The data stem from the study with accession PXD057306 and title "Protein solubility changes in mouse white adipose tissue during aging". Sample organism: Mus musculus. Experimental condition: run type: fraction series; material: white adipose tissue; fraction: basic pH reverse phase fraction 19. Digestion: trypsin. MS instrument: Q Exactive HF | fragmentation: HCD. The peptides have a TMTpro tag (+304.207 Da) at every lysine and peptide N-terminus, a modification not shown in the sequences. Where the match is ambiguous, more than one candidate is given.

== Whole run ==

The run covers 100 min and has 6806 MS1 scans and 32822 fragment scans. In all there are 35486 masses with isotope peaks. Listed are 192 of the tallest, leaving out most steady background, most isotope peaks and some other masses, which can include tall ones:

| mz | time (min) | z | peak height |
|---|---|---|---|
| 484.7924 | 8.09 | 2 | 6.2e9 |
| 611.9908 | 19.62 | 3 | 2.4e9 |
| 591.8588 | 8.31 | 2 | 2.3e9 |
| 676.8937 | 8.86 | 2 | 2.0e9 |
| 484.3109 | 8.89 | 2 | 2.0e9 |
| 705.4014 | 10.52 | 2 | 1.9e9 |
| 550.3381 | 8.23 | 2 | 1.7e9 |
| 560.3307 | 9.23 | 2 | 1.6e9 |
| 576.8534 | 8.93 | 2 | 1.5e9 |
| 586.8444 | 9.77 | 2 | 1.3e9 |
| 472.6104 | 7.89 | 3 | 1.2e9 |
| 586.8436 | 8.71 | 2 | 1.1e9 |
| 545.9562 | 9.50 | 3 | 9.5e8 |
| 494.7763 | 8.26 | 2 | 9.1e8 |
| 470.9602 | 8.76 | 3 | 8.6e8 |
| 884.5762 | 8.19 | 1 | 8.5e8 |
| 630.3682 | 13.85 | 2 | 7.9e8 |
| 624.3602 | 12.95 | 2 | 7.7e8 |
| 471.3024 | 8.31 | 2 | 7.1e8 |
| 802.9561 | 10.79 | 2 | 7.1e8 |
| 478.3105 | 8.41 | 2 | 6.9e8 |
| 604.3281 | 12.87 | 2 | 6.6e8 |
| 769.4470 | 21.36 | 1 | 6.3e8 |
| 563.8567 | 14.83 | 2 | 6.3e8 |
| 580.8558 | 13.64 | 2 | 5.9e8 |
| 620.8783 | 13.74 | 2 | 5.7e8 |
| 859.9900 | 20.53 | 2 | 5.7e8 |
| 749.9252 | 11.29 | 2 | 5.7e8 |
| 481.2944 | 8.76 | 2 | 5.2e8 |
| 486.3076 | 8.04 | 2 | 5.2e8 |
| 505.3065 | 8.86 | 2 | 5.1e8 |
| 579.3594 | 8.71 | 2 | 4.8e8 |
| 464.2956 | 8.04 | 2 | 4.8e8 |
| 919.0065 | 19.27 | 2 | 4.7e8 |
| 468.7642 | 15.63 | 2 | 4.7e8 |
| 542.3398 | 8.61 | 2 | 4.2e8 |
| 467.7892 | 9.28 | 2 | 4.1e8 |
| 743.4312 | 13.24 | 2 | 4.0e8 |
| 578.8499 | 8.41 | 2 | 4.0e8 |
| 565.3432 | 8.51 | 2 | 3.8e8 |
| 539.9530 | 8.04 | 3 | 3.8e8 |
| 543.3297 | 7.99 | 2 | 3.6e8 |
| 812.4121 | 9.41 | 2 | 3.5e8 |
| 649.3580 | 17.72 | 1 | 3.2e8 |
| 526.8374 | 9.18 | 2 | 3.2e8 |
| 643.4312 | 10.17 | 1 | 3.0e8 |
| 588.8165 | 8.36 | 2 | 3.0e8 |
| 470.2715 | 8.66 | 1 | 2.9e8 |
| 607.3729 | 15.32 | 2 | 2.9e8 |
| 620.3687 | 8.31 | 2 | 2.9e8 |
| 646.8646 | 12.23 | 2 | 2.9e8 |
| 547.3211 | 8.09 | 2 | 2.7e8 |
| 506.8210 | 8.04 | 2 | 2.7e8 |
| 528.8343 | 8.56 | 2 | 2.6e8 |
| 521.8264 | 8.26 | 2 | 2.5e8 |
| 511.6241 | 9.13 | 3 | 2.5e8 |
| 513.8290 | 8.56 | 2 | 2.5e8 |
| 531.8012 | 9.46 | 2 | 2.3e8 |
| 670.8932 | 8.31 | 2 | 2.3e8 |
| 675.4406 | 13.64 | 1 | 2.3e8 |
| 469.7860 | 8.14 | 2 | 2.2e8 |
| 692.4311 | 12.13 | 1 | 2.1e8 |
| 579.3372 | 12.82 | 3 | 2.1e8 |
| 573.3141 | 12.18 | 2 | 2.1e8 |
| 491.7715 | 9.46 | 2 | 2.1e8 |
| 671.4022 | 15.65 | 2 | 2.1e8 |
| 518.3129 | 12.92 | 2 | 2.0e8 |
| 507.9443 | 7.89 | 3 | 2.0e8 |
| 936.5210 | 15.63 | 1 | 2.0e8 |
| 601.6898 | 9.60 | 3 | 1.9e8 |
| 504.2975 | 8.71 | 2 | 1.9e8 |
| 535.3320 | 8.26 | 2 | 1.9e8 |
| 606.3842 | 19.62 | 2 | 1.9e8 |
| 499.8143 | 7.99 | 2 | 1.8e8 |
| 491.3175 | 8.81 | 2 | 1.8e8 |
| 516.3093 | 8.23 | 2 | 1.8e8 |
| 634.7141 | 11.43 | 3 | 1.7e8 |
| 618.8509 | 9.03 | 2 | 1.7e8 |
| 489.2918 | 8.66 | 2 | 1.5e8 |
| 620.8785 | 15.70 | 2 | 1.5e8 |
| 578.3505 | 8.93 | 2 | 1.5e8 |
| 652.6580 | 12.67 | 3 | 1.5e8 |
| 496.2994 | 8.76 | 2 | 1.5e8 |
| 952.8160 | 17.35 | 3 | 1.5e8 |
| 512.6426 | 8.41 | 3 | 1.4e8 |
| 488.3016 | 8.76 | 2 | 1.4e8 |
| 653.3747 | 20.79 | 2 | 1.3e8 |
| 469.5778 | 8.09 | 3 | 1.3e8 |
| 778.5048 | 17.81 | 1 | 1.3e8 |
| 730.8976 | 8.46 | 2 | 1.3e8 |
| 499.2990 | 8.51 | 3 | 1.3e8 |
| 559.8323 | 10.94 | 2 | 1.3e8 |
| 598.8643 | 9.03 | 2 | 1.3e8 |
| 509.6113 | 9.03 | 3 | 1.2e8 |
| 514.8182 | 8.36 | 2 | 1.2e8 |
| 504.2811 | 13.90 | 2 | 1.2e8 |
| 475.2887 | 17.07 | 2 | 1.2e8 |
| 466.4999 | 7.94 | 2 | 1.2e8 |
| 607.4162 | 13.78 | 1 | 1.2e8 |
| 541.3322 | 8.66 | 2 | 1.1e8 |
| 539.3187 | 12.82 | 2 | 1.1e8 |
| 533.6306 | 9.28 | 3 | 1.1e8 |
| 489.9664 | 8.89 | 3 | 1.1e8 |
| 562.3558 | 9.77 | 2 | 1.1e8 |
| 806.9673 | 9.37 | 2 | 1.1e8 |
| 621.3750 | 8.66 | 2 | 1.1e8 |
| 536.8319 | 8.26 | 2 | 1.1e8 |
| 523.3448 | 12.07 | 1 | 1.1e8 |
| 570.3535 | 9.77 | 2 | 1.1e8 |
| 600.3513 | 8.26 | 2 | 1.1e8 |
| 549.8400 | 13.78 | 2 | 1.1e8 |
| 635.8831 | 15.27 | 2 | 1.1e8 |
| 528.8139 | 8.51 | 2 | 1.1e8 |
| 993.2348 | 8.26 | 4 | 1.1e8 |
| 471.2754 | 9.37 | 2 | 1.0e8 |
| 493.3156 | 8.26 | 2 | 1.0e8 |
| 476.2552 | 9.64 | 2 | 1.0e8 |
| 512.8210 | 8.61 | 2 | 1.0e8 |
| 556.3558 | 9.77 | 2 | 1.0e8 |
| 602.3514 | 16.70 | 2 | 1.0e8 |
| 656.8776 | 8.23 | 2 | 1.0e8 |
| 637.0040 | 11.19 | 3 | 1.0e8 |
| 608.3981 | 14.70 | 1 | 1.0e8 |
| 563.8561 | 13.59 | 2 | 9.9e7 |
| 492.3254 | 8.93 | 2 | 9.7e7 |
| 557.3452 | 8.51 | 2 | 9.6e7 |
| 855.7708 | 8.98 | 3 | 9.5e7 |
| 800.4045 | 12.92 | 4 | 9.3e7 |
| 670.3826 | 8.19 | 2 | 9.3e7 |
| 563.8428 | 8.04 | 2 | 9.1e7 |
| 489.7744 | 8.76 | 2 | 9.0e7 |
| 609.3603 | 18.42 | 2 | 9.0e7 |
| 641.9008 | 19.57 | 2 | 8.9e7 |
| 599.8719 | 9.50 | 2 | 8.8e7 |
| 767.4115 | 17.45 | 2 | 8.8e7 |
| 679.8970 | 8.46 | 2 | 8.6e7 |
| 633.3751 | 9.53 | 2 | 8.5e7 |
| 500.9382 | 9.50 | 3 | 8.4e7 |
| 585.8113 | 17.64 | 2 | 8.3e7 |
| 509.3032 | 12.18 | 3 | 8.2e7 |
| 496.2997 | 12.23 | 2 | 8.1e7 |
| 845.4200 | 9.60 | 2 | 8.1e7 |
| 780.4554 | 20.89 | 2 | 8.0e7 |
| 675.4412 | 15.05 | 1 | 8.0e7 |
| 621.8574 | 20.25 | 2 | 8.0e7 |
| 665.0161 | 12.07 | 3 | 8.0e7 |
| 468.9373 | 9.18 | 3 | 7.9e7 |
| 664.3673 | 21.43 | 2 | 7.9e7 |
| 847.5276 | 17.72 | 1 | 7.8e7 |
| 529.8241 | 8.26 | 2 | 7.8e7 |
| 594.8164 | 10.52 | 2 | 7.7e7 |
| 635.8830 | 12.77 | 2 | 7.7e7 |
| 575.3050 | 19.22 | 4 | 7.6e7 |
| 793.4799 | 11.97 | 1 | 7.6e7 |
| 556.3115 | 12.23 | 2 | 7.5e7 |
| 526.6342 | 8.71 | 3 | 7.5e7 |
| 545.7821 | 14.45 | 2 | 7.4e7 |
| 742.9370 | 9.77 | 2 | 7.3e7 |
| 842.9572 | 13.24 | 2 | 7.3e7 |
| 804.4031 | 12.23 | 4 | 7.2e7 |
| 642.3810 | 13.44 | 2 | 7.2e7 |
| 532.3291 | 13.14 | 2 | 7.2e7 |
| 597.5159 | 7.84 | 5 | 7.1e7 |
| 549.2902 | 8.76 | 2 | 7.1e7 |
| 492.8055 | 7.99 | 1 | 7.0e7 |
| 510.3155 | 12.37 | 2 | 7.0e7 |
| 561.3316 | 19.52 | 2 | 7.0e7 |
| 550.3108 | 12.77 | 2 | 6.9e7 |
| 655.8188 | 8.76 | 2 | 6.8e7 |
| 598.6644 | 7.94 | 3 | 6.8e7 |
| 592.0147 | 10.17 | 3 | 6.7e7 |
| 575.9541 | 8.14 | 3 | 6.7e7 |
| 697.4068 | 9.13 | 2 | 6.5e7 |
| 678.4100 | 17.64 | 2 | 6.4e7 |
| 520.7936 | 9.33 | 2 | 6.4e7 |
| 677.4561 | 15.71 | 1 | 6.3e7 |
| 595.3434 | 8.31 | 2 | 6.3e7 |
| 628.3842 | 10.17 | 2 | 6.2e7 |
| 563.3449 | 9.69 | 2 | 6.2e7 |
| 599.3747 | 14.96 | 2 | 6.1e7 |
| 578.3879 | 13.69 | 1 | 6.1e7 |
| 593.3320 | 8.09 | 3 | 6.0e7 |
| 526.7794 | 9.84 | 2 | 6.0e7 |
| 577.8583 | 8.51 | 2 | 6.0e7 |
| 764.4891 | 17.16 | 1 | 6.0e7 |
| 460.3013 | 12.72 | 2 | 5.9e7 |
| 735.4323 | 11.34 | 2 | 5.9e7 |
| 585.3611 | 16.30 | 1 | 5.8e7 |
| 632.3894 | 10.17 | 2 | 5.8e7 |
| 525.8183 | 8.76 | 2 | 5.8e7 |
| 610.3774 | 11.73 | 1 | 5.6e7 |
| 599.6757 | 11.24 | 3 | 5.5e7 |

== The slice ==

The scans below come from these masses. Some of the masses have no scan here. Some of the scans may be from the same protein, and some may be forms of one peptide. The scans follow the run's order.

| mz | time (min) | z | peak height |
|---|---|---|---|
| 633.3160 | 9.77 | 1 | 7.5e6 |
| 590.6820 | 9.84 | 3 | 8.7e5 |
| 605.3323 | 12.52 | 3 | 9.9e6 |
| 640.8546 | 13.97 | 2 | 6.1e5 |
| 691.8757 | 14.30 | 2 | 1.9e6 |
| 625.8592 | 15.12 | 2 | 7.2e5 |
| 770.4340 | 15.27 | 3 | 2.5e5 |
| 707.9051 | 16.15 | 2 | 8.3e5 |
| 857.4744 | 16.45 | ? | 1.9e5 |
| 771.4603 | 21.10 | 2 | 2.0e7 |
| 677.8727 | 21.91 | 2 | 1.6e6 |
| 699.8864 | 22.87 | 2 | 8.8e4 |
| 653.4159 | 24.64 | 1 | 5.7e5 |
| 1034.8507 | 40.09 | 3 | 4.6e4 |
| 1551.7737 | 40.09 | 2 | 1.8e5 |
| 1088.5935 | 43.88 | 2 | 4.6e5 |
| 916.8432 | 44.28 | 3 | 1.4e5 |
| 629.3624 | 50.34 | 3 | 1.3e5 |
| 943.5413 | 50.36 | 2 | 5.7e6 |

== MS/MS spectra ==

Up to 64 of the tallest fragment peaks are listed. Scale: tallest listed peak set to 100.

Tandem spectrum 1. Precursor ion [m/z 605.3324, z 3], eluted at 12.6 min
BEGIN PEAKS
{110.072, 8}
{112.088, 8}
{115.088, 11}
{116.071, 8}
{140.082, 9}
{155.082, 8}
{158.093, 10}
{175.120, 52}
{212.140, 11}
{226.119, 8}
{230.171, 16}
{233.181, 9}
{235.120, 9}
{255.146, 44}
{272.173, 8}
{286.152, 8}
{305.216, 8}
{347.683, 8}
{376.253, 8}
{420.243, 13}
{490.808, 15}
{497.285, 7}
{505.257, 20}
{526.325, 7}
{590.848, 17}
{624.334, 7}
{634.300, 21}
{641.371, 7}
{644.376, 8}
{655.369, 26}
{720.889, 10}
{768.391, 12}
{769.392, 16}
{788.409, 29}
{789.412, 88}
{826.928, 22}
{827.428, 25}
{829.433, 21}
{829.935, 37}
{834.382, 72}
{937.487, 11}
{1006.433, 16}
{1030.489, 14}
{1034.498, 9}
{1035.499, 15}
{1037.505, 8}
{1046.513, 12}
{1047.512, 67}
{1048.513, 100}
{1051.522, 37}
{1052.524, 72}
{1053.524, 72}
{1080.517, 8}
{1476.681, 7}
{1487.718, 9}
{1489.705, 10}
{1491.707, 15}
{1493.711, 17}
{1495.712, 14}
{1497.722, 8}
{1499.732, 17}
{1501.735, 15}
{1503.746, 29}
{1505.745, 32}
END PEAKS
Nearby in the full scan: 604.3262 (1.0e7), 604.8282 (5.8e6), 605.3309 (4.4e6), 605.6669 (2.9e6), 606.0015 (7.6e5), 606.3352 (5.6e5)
Ion assignments: immonium R-NH3 = 112.09 | y1-NH3 = 158.09 | y1 = 175.12 | y2-NH3 = 286.15 | tag ion = 305.22 | b1 = 376.25 | b4^2 = 490.81 | y4 = 505.26 | b5^2 = 526.33 | b6^2 = 590.85 | y5 = 634.30 | b7^2 = 655.37 | b8^2 = 720.89 | y7 = 834.38 | y9 = 1006.43
ID: AKGDAEEMAQR
Posterior probability: 99%
Apparently also in the isolation window: DGFSGPAPR [z=2] - y2 = 272.17 | y5 = 497.29 | b3 = 624.33 | b5 = 768.39 | y8 = 788.41

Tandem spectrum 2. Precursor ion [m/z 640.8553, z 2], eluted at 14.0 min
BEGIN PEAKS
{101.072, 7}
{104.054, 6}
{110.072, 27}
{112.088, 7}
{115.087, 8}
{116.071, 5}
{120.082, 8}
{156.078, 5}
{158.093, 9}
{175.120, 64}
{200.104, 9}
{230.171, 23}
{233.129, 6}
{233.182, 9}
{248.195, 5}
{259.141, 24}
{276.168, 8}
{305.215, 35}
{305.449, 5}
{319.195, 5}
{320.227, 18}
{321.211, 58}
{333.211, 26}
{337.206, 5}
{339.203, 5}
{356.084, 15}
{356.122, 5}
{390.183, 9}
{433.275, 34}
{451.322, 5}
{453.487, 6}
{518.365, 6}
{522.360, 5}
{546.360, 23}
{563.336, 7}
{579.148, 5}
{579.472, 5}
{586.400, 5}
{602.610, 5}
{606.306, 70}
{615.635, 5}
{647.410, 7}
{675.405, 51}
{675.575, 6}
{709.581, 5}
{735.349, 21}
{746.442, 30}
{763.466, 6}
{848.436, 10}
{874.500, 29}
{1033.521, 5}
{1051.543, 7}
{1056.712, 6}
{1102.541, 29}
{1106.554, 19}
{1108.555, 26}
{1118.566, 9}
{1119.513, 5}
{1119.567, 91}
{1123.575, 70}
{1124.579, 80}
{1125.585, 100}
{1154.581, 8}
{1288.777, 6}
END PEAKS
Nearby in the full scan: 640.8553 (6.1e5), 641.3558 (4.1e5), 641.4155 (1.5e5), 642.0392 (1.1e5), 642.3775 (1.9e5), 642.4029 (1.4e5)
Ion assignments: immonium Q = 101.07 | immonium M = 104.05 | immonium R-NH3 = 112.09 | y1-NH3 = 158.09 | y1 = 175.12 | y2-NH3 = 259.14 | y2 = 276.17 | tag ion = 305.22 | y3-NH3 = 390.18 | b1 = 433.28 | a2 = 518.37 | b2 = 546.36 | y5 = 606.31 | a3 = 647.41 | b3 = 675.41 | y6 = 735.35 | b4 = 746.44 | y7 = 848.44 | b5 = 874.50
ID: QIEAQMTR
Posterior probability: 99%

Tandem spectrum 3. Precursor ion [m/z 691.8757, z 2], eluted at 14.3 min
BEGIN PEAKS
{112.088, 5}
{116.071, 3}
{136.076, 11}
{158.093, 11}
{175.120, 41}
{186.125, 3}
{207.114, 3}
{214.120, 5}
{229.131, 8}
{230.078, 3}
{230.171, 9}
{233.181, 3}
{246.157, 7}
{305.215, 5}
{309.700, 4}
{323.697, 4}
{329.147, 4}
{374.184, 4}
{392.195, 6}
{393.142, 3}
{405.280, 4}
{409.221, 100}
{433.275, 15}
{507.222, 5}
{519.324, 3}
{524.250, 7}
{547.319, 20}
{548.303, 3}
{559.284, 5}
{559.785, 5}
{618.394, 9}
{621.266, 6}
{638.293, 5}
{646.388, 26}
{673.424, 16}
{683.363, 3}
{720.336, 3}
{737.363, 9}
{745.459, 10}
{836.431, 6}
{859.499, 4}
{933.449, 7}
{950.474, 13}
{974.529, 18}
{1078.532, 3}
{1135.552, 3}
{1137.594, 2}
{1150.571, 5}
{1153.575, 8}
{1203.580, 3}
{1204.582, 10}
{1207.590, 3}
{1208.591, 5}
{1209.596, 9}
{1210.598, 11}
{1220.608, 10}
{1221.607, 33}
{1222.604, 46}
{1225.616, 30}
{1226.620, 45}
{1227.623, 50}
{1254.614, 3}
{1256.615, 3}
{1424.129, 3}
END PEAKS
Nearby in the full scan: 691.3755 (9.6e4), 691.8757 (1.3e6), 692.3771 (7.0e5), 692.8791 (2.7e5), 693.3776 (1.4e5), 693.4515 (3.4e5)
Ion assignments: immonium R-NH3 = 112.09 | immonium Y = 136.08 | y1-NH3 = 158.09 | y1 = 175.12 | NV-CO internal = 186.13 | NV internal = 214.12 | y2-NH3 = 229.13 | ND internal = 230.08 | y2 = 246.16 | tag ion = 305.22 | VND internal = 329.15 | y3-NH3 = 392.20 | NDY internal = 393.14 | a1 = 405.28 | y3 = 409.22 | b1 = 433.28 | y4-NH3 = 507.22 | a2 = 519.32 | y4 = 524.25 | b2 = 547.32 | a3 = 618.39 | y5-NH3 = 621.27 | y5 = 638.29 | b3 = 646.39 | precursor-NH3^2 = 683.36 | y6-NH3 = 720.34 | y6 = 737.36 | b4 = 745.46 | y7 = 836.43 | b5 = 859.50 | y8-NH3 = 933.45 | y8 = 950.47 | b6 = 974.53 | b7 = 1137.59
ID: QNVVNDYAR
Posterior probability: 99%

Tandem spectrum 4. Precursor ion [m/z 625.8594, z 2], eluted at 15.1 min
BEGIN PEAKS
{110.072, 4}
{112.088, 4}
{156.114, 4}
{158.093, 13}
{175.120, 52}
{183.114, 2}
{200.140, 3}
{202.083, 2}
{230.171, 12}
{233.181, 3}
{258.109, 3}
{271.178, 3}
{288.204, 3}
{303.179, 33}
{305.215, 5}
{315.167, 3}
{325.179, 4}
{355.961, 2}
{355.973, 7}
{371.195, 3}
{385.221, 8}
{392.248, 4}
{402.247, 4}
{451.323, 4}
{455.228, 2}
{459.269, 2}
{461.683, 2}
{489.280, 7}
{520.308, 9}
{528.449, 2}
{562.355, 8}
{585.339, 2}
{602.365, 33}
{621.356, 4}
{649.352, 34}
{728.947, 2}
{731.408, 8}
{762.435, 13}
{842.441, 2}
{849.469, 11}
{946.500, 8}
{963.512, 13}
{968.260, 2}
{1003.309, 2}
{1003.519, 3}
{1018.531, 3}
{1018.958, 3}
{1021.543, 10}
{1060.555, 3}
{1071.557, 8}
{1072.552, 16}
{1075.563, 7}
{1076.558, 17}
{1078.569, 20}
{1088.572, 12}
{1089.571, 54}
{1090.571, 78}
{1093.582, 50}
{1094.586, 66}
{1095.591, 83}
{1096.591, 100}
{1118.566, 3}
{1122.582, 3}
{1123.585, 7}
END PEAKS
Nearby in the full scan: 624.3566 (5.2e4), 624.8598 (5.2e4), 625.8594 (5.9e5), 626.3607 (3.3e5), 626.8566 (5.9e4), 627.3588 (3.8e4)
Ion assignments: immonium R-NH3 = 112.09 | y1-NH3 = 158.09 | y1 = 175.12 | y2-NH3 = 271.18 | y2 = 288.20 | tag ion = 305.22 | LSN internal = 315.17 | QEL internal = 371.20 | y3-NH3 = 385.22 | b1 = 392.25 | y3 = 402.25 | y4 = 489.28 | b2 = 520.31 | y5-NH3 = 585.34 | y5 = 602.37 | a3 = 621.36 | b3 = 649.35 | y6 = 731.41 | b4 = 762.44 | y7-NH3 = 842.44 | b5 = 849.47 | b6 = 963.51
ID: SQELSNLR
Posterior probability: 99%

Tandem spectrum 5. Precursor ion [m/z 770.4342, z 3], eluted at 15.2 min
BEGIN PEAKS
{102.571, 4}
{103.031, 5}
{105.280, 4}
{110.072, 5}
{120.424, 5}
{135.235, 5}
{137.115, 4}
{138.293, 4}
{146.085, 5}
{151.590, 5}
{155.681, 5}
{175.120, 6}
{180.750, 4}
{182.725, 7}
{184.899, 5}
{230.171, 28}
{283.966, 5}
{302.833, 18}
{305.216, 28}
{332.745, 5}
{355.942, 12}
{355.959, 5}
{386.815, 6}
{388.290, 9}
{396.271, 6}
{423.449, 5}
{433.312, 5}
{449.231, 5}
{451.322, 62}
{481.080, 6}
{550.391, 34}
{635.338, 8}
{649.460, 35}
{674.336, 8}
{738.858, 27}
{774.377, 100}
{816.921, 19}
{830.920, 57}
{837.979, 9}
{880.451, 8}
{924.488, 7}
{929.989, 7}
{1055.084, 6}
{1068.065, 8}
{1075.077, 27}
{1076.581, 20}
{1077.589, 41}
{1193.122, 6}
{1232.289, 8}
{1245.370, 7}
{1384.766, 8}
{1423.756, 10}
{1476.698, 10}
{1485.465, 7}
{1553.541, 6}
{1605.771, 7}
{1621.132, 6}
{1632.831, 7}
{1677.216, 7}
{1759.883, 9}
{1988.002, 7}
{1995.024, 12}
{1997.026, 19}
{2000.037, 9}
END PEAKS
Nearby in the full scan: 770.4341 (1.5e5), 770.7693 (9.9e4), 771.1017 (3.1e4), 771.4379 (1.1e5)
Ion assignments: tag ion = 305.22 | y1-H2O = 433.31 | y1 = 451.32 | y2 = 550.39 | b3 = 635.34 | y3 = 649.46 | b9^2 = 674.34 | b10^2 = 738.86 | b11^2 = 774.38 | b12^2 = 830.92 | y12^2 = 837.98 | b13^2 = 880.45 | b14^2 = 929.99 | b10 = 1476.70 | b13 = 1759.88
ID: SNENRQEGQEAIVVK
Posterior probability: 99%

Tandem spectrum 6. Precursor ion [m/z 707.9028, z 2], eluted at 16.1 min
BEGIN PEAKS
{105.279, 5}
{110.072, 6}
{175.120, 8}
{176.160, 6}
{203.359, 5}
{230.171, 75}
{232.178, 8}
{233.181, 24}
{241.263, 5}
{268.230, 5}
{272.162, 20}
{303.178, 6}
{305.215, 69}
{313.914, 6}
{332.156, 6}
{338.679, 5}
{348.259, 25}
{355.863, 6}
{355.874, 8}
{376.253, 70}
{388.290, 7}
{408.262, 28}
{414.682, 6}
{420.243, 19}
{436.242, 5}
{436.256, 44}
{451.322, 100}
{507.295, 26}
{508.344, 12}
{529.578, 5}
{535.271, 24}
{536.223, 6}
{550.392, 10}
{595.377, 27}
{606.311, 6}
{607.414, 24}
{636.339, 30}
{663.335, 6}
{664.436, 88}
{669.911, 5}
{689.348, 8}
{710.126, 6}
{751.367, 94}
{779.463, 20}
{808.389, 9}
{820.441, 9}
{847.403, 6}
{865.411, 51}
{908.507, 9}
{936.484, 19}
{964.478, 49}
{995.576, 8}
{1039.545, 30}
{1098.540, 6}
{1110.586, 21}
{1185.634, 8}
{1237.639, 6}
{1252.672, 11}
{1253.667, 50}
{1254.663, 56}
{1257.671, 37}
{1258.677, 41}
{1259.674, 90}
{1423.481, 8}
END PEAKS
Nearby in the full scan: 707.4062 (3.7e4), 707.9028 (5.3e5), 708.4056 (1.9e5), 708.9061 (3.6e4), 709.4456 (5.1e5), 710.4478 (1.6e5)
Ion assignments: tag ion = 305.22 | a1 = 348.26 | b1 = 376.25 | y1 = 451.32 | b2 = 507.30 | y2 = 550.39 | y3 = 607.41 | b3 = 636.34 | y4 = 664.44 | b4 = 751.37 | y5 = 779.46 | b5 = 808.39 | b6-H2O = 847.40 | b6 = 865.41 | y6 = 908.51 | a7 = 936.48 | b7 = 964.48 | y7 = 1039.55
ID: AMEDGGVK
Posterior probability: 99%

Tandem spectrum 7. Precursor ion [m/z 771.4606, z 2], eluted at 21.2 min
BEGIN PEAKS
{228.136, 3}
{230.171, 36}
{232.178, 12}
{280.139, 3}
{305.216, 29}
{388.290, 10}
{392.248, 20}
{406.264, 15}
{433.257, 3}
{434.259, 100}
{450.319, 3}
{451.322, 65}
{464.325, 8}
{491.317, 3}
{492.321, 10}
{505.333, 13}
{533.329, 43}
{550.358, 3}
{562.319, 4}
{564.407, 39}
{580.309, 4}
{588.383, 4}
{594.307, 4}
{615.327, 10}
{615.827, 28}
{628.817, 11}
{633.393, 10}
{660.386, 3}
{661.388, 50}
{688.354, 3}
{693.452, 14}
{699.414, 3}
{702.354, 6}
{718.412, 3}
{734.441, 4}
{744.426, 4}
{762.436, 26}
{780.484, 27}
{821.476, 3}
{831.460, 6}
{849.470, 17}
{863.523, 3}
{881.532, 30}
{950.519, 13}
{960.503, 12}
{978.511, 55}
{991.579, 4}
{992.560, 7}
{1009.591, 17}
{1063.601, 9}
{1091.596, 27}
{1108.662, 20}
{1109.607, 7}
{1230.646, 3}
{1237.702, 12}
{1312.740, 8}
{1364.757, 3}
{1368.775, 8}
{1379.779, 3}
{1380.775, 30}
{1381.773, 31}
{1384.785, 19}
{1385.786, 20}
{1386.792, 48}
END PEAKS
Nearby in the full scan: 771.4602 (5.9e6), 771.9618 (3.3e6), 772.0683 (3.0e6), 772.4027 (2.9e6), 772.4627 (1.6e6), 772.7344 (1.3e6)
Ion assignments: VQ internal = 228.14 | tag ion = 305.22 | a1 = 406.26 | b1 = 434.26 | y1 = 451.32 | a2 = 505.33 | b2 = 533.33 | y2 = 564.41 | a3 = 633.39 | b3 = 661.39 | y3 = 693.45 | a4 = 734.44 | b4-H2O = 744.43 | b4 = 762.44 | y4 = 780.48 | a5 = 821.48 | b5-H2O = 831.46 | b5 = 849.47 | y5-H2O = 863.52 | y5 = 881.53 | a6 = 950.52 | b6-H2O = 960.50 | b6 = 978.51 | y6-H2O = 991.58 | y6-NH3 = 992.56 | y6 = 1009.59 | a7 = 1063.60 | b7 = 1091.60 | y7 = 1108.66
ID: EVQTSELK
Posterior probability: 99%

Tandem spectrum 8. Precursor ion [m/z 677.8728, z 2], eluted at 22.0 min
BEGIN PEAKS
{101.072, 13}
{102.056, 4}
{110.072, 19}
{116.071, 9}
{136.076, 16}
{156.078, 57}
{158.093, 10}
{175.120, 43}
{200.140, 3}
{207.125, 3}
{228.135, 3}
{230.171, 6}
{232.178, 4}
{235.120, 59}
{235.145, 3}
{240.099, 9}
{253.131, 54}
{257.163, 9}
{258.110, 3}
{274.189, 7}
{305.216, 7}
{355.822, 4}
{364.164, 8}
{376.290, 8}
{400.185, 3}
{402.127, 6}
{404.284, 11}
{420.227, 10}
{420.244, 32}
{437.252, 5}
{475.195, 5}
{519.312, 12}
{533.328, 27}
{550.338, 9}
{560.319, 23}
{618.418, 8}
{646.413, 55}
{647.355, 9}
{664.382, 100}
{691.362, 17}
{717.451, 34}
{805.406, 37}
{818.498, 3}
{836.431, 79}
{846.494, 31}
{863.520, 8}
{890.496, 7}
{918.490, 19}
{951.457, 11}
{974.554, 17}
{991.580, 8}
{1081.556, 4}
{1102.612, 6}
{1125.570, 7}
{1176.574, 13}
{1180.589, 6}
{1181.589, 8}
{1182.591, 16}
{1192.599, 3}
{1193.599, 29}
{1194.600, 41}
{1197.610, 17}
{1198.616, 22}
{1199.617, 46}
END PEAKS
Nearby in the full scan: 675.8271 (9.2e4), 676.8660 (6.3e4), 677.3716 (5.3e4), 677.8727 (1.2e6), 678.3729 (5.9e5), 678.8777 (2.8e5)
Ion assignments: immonium Y = 136.08 | y1-NH3 = 158.09 | y1 = 175.12 | y2-NH3 = 257.16 | y2 = 274.19 | tag ion = 305.22 | a1 = 376.29 | GDNI internal = 400.19 | DGDN internal = 402.13 | b1 = 404.28 | y3-NH3 = 420.23 | y3 = 437.25 | b2 = 519.31 | y4 = 550.34 | y5-NH3 = 647.36 | y5 = 664.38 | b4 = 691.36 | b5 = 805.41 | y7 = 836.43 | a6 = 890.50 | b6 = 918.49 | y8 = 951.46 | b7 = 1081.56
ID: VDGDNIYVR
Posterior probability: 99%

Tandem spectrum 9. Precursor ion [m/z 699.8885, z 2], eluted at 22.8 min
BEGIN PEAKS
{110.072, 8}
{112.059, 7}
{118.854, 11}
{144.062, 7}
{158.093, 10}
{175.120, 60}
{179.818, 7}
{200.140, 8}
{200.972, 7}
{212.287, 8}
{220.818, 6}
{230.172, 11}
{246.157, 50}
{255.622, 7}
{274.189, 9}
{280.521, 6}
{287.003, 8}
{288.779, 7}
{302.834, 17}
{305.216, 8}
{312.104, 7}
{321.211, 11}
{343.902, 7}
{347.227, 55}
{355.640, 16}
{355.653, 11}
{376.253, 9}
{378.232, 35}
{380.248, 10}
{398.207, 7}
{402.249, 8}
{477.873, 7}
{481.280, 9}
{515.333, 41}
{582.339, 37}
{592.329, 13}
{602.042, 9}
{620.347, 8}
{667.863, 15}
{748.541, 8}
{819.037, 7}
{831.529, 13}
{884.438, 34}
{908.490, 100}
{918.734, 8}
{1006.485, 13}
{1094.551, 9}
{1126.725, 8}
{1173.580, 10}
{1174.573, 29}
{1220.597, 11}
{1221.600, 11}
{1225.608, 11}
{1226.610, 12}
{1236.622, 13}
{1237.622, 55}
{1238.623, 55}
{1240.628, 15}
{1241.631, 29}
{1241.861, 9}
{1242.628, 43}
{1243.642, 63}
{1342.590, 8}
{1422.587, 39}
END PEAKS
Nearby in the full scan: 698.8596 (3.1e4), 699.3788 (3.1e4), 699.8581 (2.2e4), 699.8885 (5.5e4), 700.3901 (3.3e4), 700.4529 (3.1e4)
Ion assignments: y1-NH3 = 158.09 | y1 = 175.12 | y2 = 274.19 | tag ion = 305.22 | b1 = 376.25 | y3 = 402.25 | y4 = 515.33 | b3 = 592.33 | b5 = 884.44 | y7 = 908.49 | y8-NH3 = 1006.49
ID: ADTYELQVR
Posterior probability: 99%

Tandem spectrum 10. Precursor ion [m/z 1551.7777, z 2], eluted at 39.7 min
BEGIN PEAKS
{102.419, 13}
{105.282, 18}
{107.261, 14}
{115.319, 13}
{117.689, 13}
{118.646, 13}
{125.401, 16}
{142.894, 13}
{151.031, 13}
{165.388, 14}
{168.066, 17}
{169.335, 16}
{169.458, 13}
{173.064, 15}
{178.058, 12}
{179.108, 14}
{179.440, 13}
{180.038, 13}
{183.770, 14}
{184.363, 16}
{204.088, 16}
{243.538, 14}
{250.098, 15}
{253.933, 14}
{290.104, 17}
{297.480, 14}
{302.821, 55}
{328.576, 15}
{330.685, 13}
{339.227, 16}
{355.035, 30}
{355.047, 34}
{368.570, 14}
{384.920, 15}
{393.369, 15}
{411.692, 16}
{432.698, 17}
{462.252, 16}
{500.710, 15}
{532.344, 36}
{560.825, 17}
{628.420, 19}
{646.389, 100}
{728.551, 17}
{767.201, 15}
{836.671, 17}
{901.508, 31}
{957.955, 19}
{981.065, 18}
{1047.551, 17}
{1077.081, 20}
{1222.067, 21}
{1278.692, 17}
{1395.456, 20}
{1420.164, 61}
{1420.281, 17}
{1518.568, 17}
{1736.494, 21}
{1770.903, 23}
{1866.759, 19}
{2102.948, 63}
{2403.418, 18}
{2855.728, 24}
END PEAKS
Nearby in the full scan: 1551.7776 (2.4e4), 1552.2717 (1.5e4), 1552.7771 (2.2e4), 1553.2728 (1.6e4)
Ion assignments: b2 = 532.34 | b3 = 646.39 | b6 = 901.51 | y19 = 2102.95
ID: NLNPSAVPSPETQNLSQSTEEEEAAR
Posterior probability: 60%

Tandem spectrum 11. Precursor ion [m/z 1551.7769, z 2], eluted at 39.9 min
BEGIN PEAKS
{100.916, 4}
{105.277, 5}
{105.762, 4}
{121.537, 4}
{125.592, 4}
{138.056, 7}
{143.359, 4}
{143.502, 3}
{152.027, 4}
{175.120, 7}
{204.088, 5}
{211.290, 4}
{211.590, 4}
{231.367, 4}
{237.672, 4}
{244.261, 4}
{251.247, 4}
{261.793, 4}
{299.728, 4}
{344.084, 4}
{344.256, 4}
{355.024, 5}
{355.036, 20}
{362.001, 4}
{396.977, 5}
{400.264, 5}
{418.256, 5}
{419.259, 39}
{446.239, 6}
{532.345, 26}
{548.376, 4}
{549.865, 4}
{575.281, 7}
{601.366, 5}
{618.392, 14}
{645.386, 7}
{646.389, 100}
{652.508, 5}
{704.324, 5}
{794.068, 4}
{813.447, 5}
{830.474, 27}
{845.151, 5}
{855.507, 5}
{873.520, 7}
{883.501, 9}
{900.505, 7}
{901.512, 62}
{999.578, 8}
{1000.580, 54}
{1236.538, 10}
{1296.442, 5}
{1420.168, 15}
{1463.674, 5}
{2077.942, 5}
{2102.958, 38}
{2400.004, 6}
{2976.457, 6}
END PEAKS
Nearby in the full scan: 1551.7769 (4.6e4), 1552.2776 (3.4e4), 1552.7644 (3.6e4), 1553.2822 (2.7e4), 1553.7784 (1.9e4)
Ion assignments: y1 = 175.12 | b1 = 419.26 | y4 = 446.24 | b2 = 532.35 | y5 = 575.28 | a3 = 618.39 | b3 = 646.39 | y6 = 704.32 | b5-NH3 = 813.45 | b5 = 830.47 | a6 = 873.52 | b6-H2O = 883.50 | b6 = 901.51 | b7 = 1000.58 | y11 = 1236.54 | y13 = 1463.67 | y19 = 2102.96
ID: NLNPSAVPSPETQNLSQSTEEEEAAR
Posterior probability: 90%

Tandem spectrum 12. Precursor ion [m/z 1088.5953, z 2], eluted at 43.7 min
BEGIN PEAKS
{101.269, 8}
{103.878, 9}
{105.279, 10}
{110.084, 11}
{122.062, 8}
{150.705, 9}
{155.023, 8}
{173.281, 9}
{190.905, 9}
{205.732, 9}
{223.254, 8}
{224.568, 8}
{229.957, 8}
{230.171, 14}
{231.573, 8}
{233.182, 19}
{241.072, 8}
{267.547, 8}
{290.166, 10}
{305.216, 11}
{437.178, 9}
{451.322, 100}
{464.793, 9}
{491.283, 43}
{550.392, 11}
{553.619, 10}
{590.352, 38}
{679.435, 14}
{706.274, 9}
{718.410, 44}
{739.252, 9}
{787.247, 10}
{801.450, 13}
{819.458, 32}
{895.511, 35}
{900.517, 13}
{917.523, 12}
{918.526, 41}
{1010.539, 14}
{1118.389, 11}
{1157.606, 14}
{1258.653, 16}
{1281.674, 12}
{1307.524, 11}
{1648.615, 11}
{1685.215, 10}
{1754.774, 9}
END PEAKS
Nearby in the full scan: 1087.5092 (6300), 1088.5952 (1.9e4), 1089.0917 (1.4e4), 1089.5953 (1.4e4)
Ion assignments: tag ion = 305.22 | y1 = 451.32 | b2 = 491.28 | y2 = 550.39 | b3 = 590.35 | y3 = 679.44 | b4 = 718.41 | b5-H2O = 801.45 | b5 = 819.46 | y5 = 895.51 | b6-H2O = 900.52 | b6 = 918.53 | y6 = 1010.54 | y7 = 1157.61 | y8 = 1258.65 | b9 = 1281.67
ID: GEVQTVTFDTDEVK
Posterior probability: 99%

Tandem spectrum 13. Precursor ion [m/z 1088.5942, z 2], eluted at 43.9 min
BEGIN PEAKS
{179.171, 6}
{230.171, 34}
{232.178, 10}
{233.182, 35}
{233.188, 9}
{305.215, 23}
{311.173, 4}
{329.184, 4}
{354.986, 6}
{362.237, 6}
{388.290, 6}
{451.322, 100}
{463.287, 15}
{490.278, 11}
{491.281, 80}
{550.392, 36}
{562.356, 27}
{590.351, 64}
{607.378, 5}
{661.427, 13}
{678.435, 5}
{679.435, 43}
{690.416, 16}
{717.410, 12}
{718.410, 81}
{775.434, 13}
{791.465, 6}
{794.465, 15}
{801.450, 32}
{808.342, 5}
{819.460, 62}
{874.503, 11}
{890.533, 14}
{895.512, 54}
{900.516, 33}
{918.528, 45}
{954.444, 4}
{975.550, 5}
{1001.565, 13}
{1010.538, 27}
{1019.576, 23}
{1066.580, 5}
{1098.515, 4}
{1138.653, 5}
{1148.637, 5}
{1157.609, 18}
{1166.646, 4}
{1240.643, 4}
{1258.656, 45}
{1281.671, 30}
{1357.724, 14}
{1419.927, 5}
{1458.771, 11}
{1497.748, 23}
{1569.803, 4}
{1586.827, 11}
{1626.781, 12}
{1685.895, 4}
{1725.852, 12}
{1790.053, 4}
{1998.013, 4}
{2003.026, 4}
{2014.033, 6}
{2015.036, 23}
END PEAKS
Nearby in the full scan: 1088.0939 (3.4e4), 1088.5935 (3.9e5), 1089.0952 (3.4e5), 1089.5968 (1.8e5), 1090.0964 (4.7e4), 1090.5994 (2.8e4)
Same precursor as scan 12 and at about the same time. Shared peaks include scan 12's b9, y1, y2, y3, y5, y6, y7 and y8.
Ion assignments: tag ion = 305.22 | VQT-H2O internal = 311.17 | VQT internal = 329.18 | b1 = 362.24 | y1 = 451.32 | a2 = 463.29 | b2 = 491.28 | y2 = 550.39 | a3 = 562.36 | b3 = 590.35 | y3-H2O = 661.43 | y3 = 679.44 | a4 = 690.42 | b4 = 718.41 | a5 = 791.47 | y4 = 794.47 | b5-H2O = 801.45 | b5 = 819.46 | a6 = 890.53 | y5 = 895.51 | b6-H2O = 900.52 | b6 = 918.53 | b7-H2O = 1001.57 | y6 = 1010.54 | b7 = 1019.58 | a8 = 1138.65 | b8-H2O = 1148.64 | y7 = 1157.61 | b8 = 1166.65 | y8-H2O = 1240.64 | y8 = 1258.66 | b9 = 1281.67 | y9 = 1357.72 | y10 = 1458.77 | b11 = 1497.75 | y11-NH3 = 1569.80 | y11 = 1586.83 | b12 = 1626.78 | y12 = 1685.90 | b13 = 1725.85
ID: GEVQTVTFDTDEVK
Posterior probability: 99%

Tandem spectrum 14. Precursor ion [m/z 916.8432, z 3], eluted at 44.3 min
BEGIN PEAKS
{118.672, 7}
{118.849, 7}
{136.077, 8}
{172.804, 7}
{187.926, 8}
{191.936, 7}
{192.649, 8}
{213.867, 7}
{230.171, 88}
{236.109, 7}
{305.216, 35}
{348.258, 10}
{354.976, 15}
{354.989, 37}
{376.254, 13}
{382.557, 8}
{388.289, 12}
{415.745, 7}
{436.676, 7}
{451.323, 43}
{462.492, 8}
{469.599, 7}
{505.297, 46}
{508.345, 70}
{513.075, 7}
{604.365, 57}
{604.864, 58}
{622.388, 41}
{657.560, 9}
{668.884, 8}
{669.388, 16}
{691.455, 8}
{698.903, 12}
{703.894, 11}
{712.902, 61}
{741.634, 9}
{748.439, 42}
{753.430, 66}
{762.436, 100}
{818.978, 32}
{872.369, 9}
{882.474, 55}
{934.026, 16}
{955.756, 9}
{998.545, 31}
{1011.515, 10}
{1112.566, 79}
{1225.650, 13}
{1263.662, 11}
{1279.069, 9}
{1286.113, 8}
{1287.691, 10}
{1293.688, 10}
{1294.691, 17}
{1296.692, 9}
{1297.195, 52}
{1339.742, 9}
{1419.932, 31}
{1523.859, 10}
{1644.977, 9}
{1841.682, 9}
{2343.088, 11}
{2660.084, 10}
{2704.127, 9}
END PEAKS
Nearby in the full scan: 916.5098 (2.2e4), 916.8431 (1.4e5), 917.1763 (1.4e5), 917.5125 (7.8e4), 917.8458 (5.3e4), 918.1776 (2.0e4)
Ion assignments: tag ion = 305.22 | a1 = 348.26 | b1 = 376.25 | y1 = 451.32 | b2 = 505.30 | y2 = 508.35 | b3 = 604.37 | b6^2 = 604.86 | y3 = 622.39 | b7^2 = 669.39 | b8-H2O^2 = 703.89 | b8^2 = 712.90 | y4 = 753.43 | b9^2 = 762.44 | b10^2 = 818.98 | y5 = 882.47 | b12^2 = 934.03 | b13^2 = 998.55 | y6 = 1011.52 | y7 = 1112.57 | y8 = 1225.65 | b9 = 1523.86
ID: AEVGKDESVITEEMNGK
Posterior probability: 99%

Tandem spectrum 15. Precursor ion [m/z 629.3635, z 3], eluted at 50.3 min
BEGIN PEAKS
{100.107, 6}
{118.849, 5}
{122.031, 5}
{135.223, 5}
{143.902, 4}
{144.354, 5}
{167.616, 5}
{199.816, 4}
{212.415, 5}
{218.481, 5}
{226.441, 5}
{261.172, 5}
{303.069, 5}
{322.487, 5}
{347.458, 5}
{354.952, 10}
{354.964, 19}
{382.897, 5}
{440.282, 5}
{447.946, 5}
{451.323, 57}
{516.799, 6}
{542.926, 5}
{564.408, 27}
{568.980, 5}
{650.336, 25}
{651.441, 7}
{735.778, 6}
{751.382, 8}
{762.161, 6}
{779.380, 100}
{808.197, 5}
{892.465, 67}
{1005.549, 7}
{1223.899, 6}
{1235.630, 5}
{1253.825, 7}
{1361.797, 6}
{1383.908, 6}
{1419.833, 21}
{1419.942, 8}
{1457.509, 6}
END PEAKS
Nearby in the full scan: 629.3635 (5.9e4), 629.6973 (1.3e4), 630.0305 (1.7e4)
Ion assignments: y1 = 451.32 | y2 = 564.41 | b3 = 650.34 | y3 = 651.44 | a4 = 751.38 | b4 = 779.38 | b5 = 892.47 | b6 = 1005.55 | b8 = 1235.63
ID: TEDELLETSLK
Posterior probability: 99%

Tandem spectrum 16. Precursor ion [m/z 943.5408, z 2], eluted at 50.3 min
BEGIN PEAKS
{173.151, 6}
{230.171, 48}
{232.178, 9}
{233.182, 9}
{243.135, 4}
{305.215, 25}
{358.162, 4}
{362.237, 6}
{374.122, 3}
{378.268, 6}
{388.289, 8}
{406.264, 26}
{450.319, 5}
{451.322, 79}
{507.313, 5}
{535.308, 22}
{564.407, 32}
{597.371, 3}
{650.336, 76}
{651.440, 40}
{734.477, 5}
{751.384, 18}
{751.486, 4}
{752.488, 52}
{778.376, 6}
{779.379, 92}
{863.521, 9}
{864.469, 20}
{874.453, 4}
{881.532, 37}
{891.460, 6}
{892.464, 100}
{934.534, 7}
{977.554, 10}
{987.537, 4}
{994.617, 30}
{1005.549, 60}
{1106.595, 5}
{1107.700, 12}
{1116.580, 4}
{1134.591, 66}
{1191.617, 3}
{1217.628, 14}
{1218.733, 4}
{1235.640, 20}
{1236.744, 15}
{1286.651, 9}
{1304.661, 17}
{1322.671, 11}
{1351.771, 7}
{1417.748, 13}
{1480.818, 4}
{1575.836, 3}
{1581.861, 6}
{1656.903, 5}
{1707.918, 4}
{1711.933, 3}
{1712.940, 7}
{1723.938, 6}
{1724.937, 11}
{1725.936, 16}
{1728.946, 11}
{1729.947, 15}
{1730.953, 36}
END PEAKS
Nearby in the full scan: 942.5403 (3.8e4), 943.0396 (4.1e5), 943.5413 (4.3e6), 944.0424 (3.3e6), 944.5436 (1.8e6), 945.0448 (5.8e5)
Same neutral mass as scan 15, in a different charge state and at about the same time. Shared peaks include that scan's b3, b4, b5, b6, b8, y1, y2 and y3.
Ion assignments: EL internal = 243.14 | tag ion = 305.22 | DEL internal = 358.16 | EDE internal = 374.12 | a1 = 378.27 | b1 = 406.26 | y1 = 451.32 | a2 = 507.31 | b2 = 535.31 | y2 = 564.41 | b3 = 650.34 | y3 = 651.44 | y4-H2O = 734.48 | a4 = 751.38 | y4 = 752.49 | b4 = 779.38 | y5-H2O = 863.52 | a5 = 864.47 | b5-H2O = 874.45 | y5 = 881.53 | b5 = 892.46 | precursor-H2O^2 = 934.53 | a6 = 977.55 | b6-H2O = 987.54 | y6 = 994.62 | b6 = 1005.55 | a7 = 1106.60 | y7 = 1107.70 | b7-H2O = 1116.58 | b7 = 1134.59 | b8-H2O = 1217.63 | y8-H2O = 1218.73 | b8 = 1235.64 | y8 = 1236.74 | b9-H2O = 1304.66 | b9 = 1322.67 | y9 = 1351.77 | b10-H2O = 1417.75 | y10 = 1480.82
ID: TEDELLETSLK
Posterior probability: 99%

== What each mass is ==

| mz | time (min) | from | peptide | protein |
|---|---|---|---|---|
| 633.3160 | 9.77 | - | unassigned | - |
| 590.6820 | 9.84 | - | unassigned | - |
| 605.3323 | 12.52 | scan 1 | AKGDAEEMAQR | Epb41l2 |
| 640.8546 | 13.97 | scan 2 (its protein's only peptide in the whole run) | QIEAQMTR | Parp4 (rests on one peptide) |
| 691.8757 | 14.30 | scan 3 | QNVVNDYAR | Man2b1 |
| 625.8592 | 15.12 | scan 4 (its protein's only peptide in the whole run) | SQELSNLR | Golga5 (rests on one peptide) |
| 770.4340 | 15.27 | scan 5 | SNENRQEGQEAIVVK | Arhgap18 |
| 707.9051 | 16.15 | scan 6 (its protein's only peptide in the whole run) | AMEDGGVK | Ccz1 (rests on one peptide) |
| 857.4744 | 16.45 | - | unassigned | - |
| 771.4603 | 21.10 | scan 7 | EVQTSELK | Epb41l2 |
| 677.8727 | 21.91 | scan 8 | VDGDNIYVR | Epb41l2 |
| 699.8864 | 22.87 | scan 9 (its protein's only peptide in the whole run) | ADTYELQVR | Magt1 (rests on one peptide) |
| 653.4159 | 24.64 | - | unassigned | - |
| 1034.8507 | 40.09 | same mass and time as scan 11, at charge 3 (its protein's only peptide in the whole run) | NLNPSAVPSPETQNLSQSTEEEEAAR | Cd300lg (rests on one peptide) |
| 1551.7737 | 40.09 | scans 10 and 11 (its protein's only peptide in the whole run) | NLNPSAVPSPETQNLSQSTEEEEAAR | Cd300lg (rests on one peptide) |
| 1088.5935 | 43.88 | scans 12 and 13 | GEVQTVTFDTDEVK | Col12a1 |
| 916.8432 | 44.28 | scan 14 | AEVGKDESVITEEMNGK | Epb41l2 |
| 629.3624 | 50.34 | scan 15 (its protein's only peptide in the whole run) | TEDELLETSLK | Ces1d (rests on one peptide) |
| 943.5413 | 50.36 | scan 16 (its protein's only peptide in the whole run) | TEDELLETSLK | Ces1d (rests on one peptide) |

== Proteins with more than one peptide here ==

- Scans 1, 7, 8 and 14: 4 peptides of Band 4.1-like protein 2 (Epb41l2, O70318). These scans cover residues 124-134, 189-196, 600-608 and 679-695 of its 988 residues.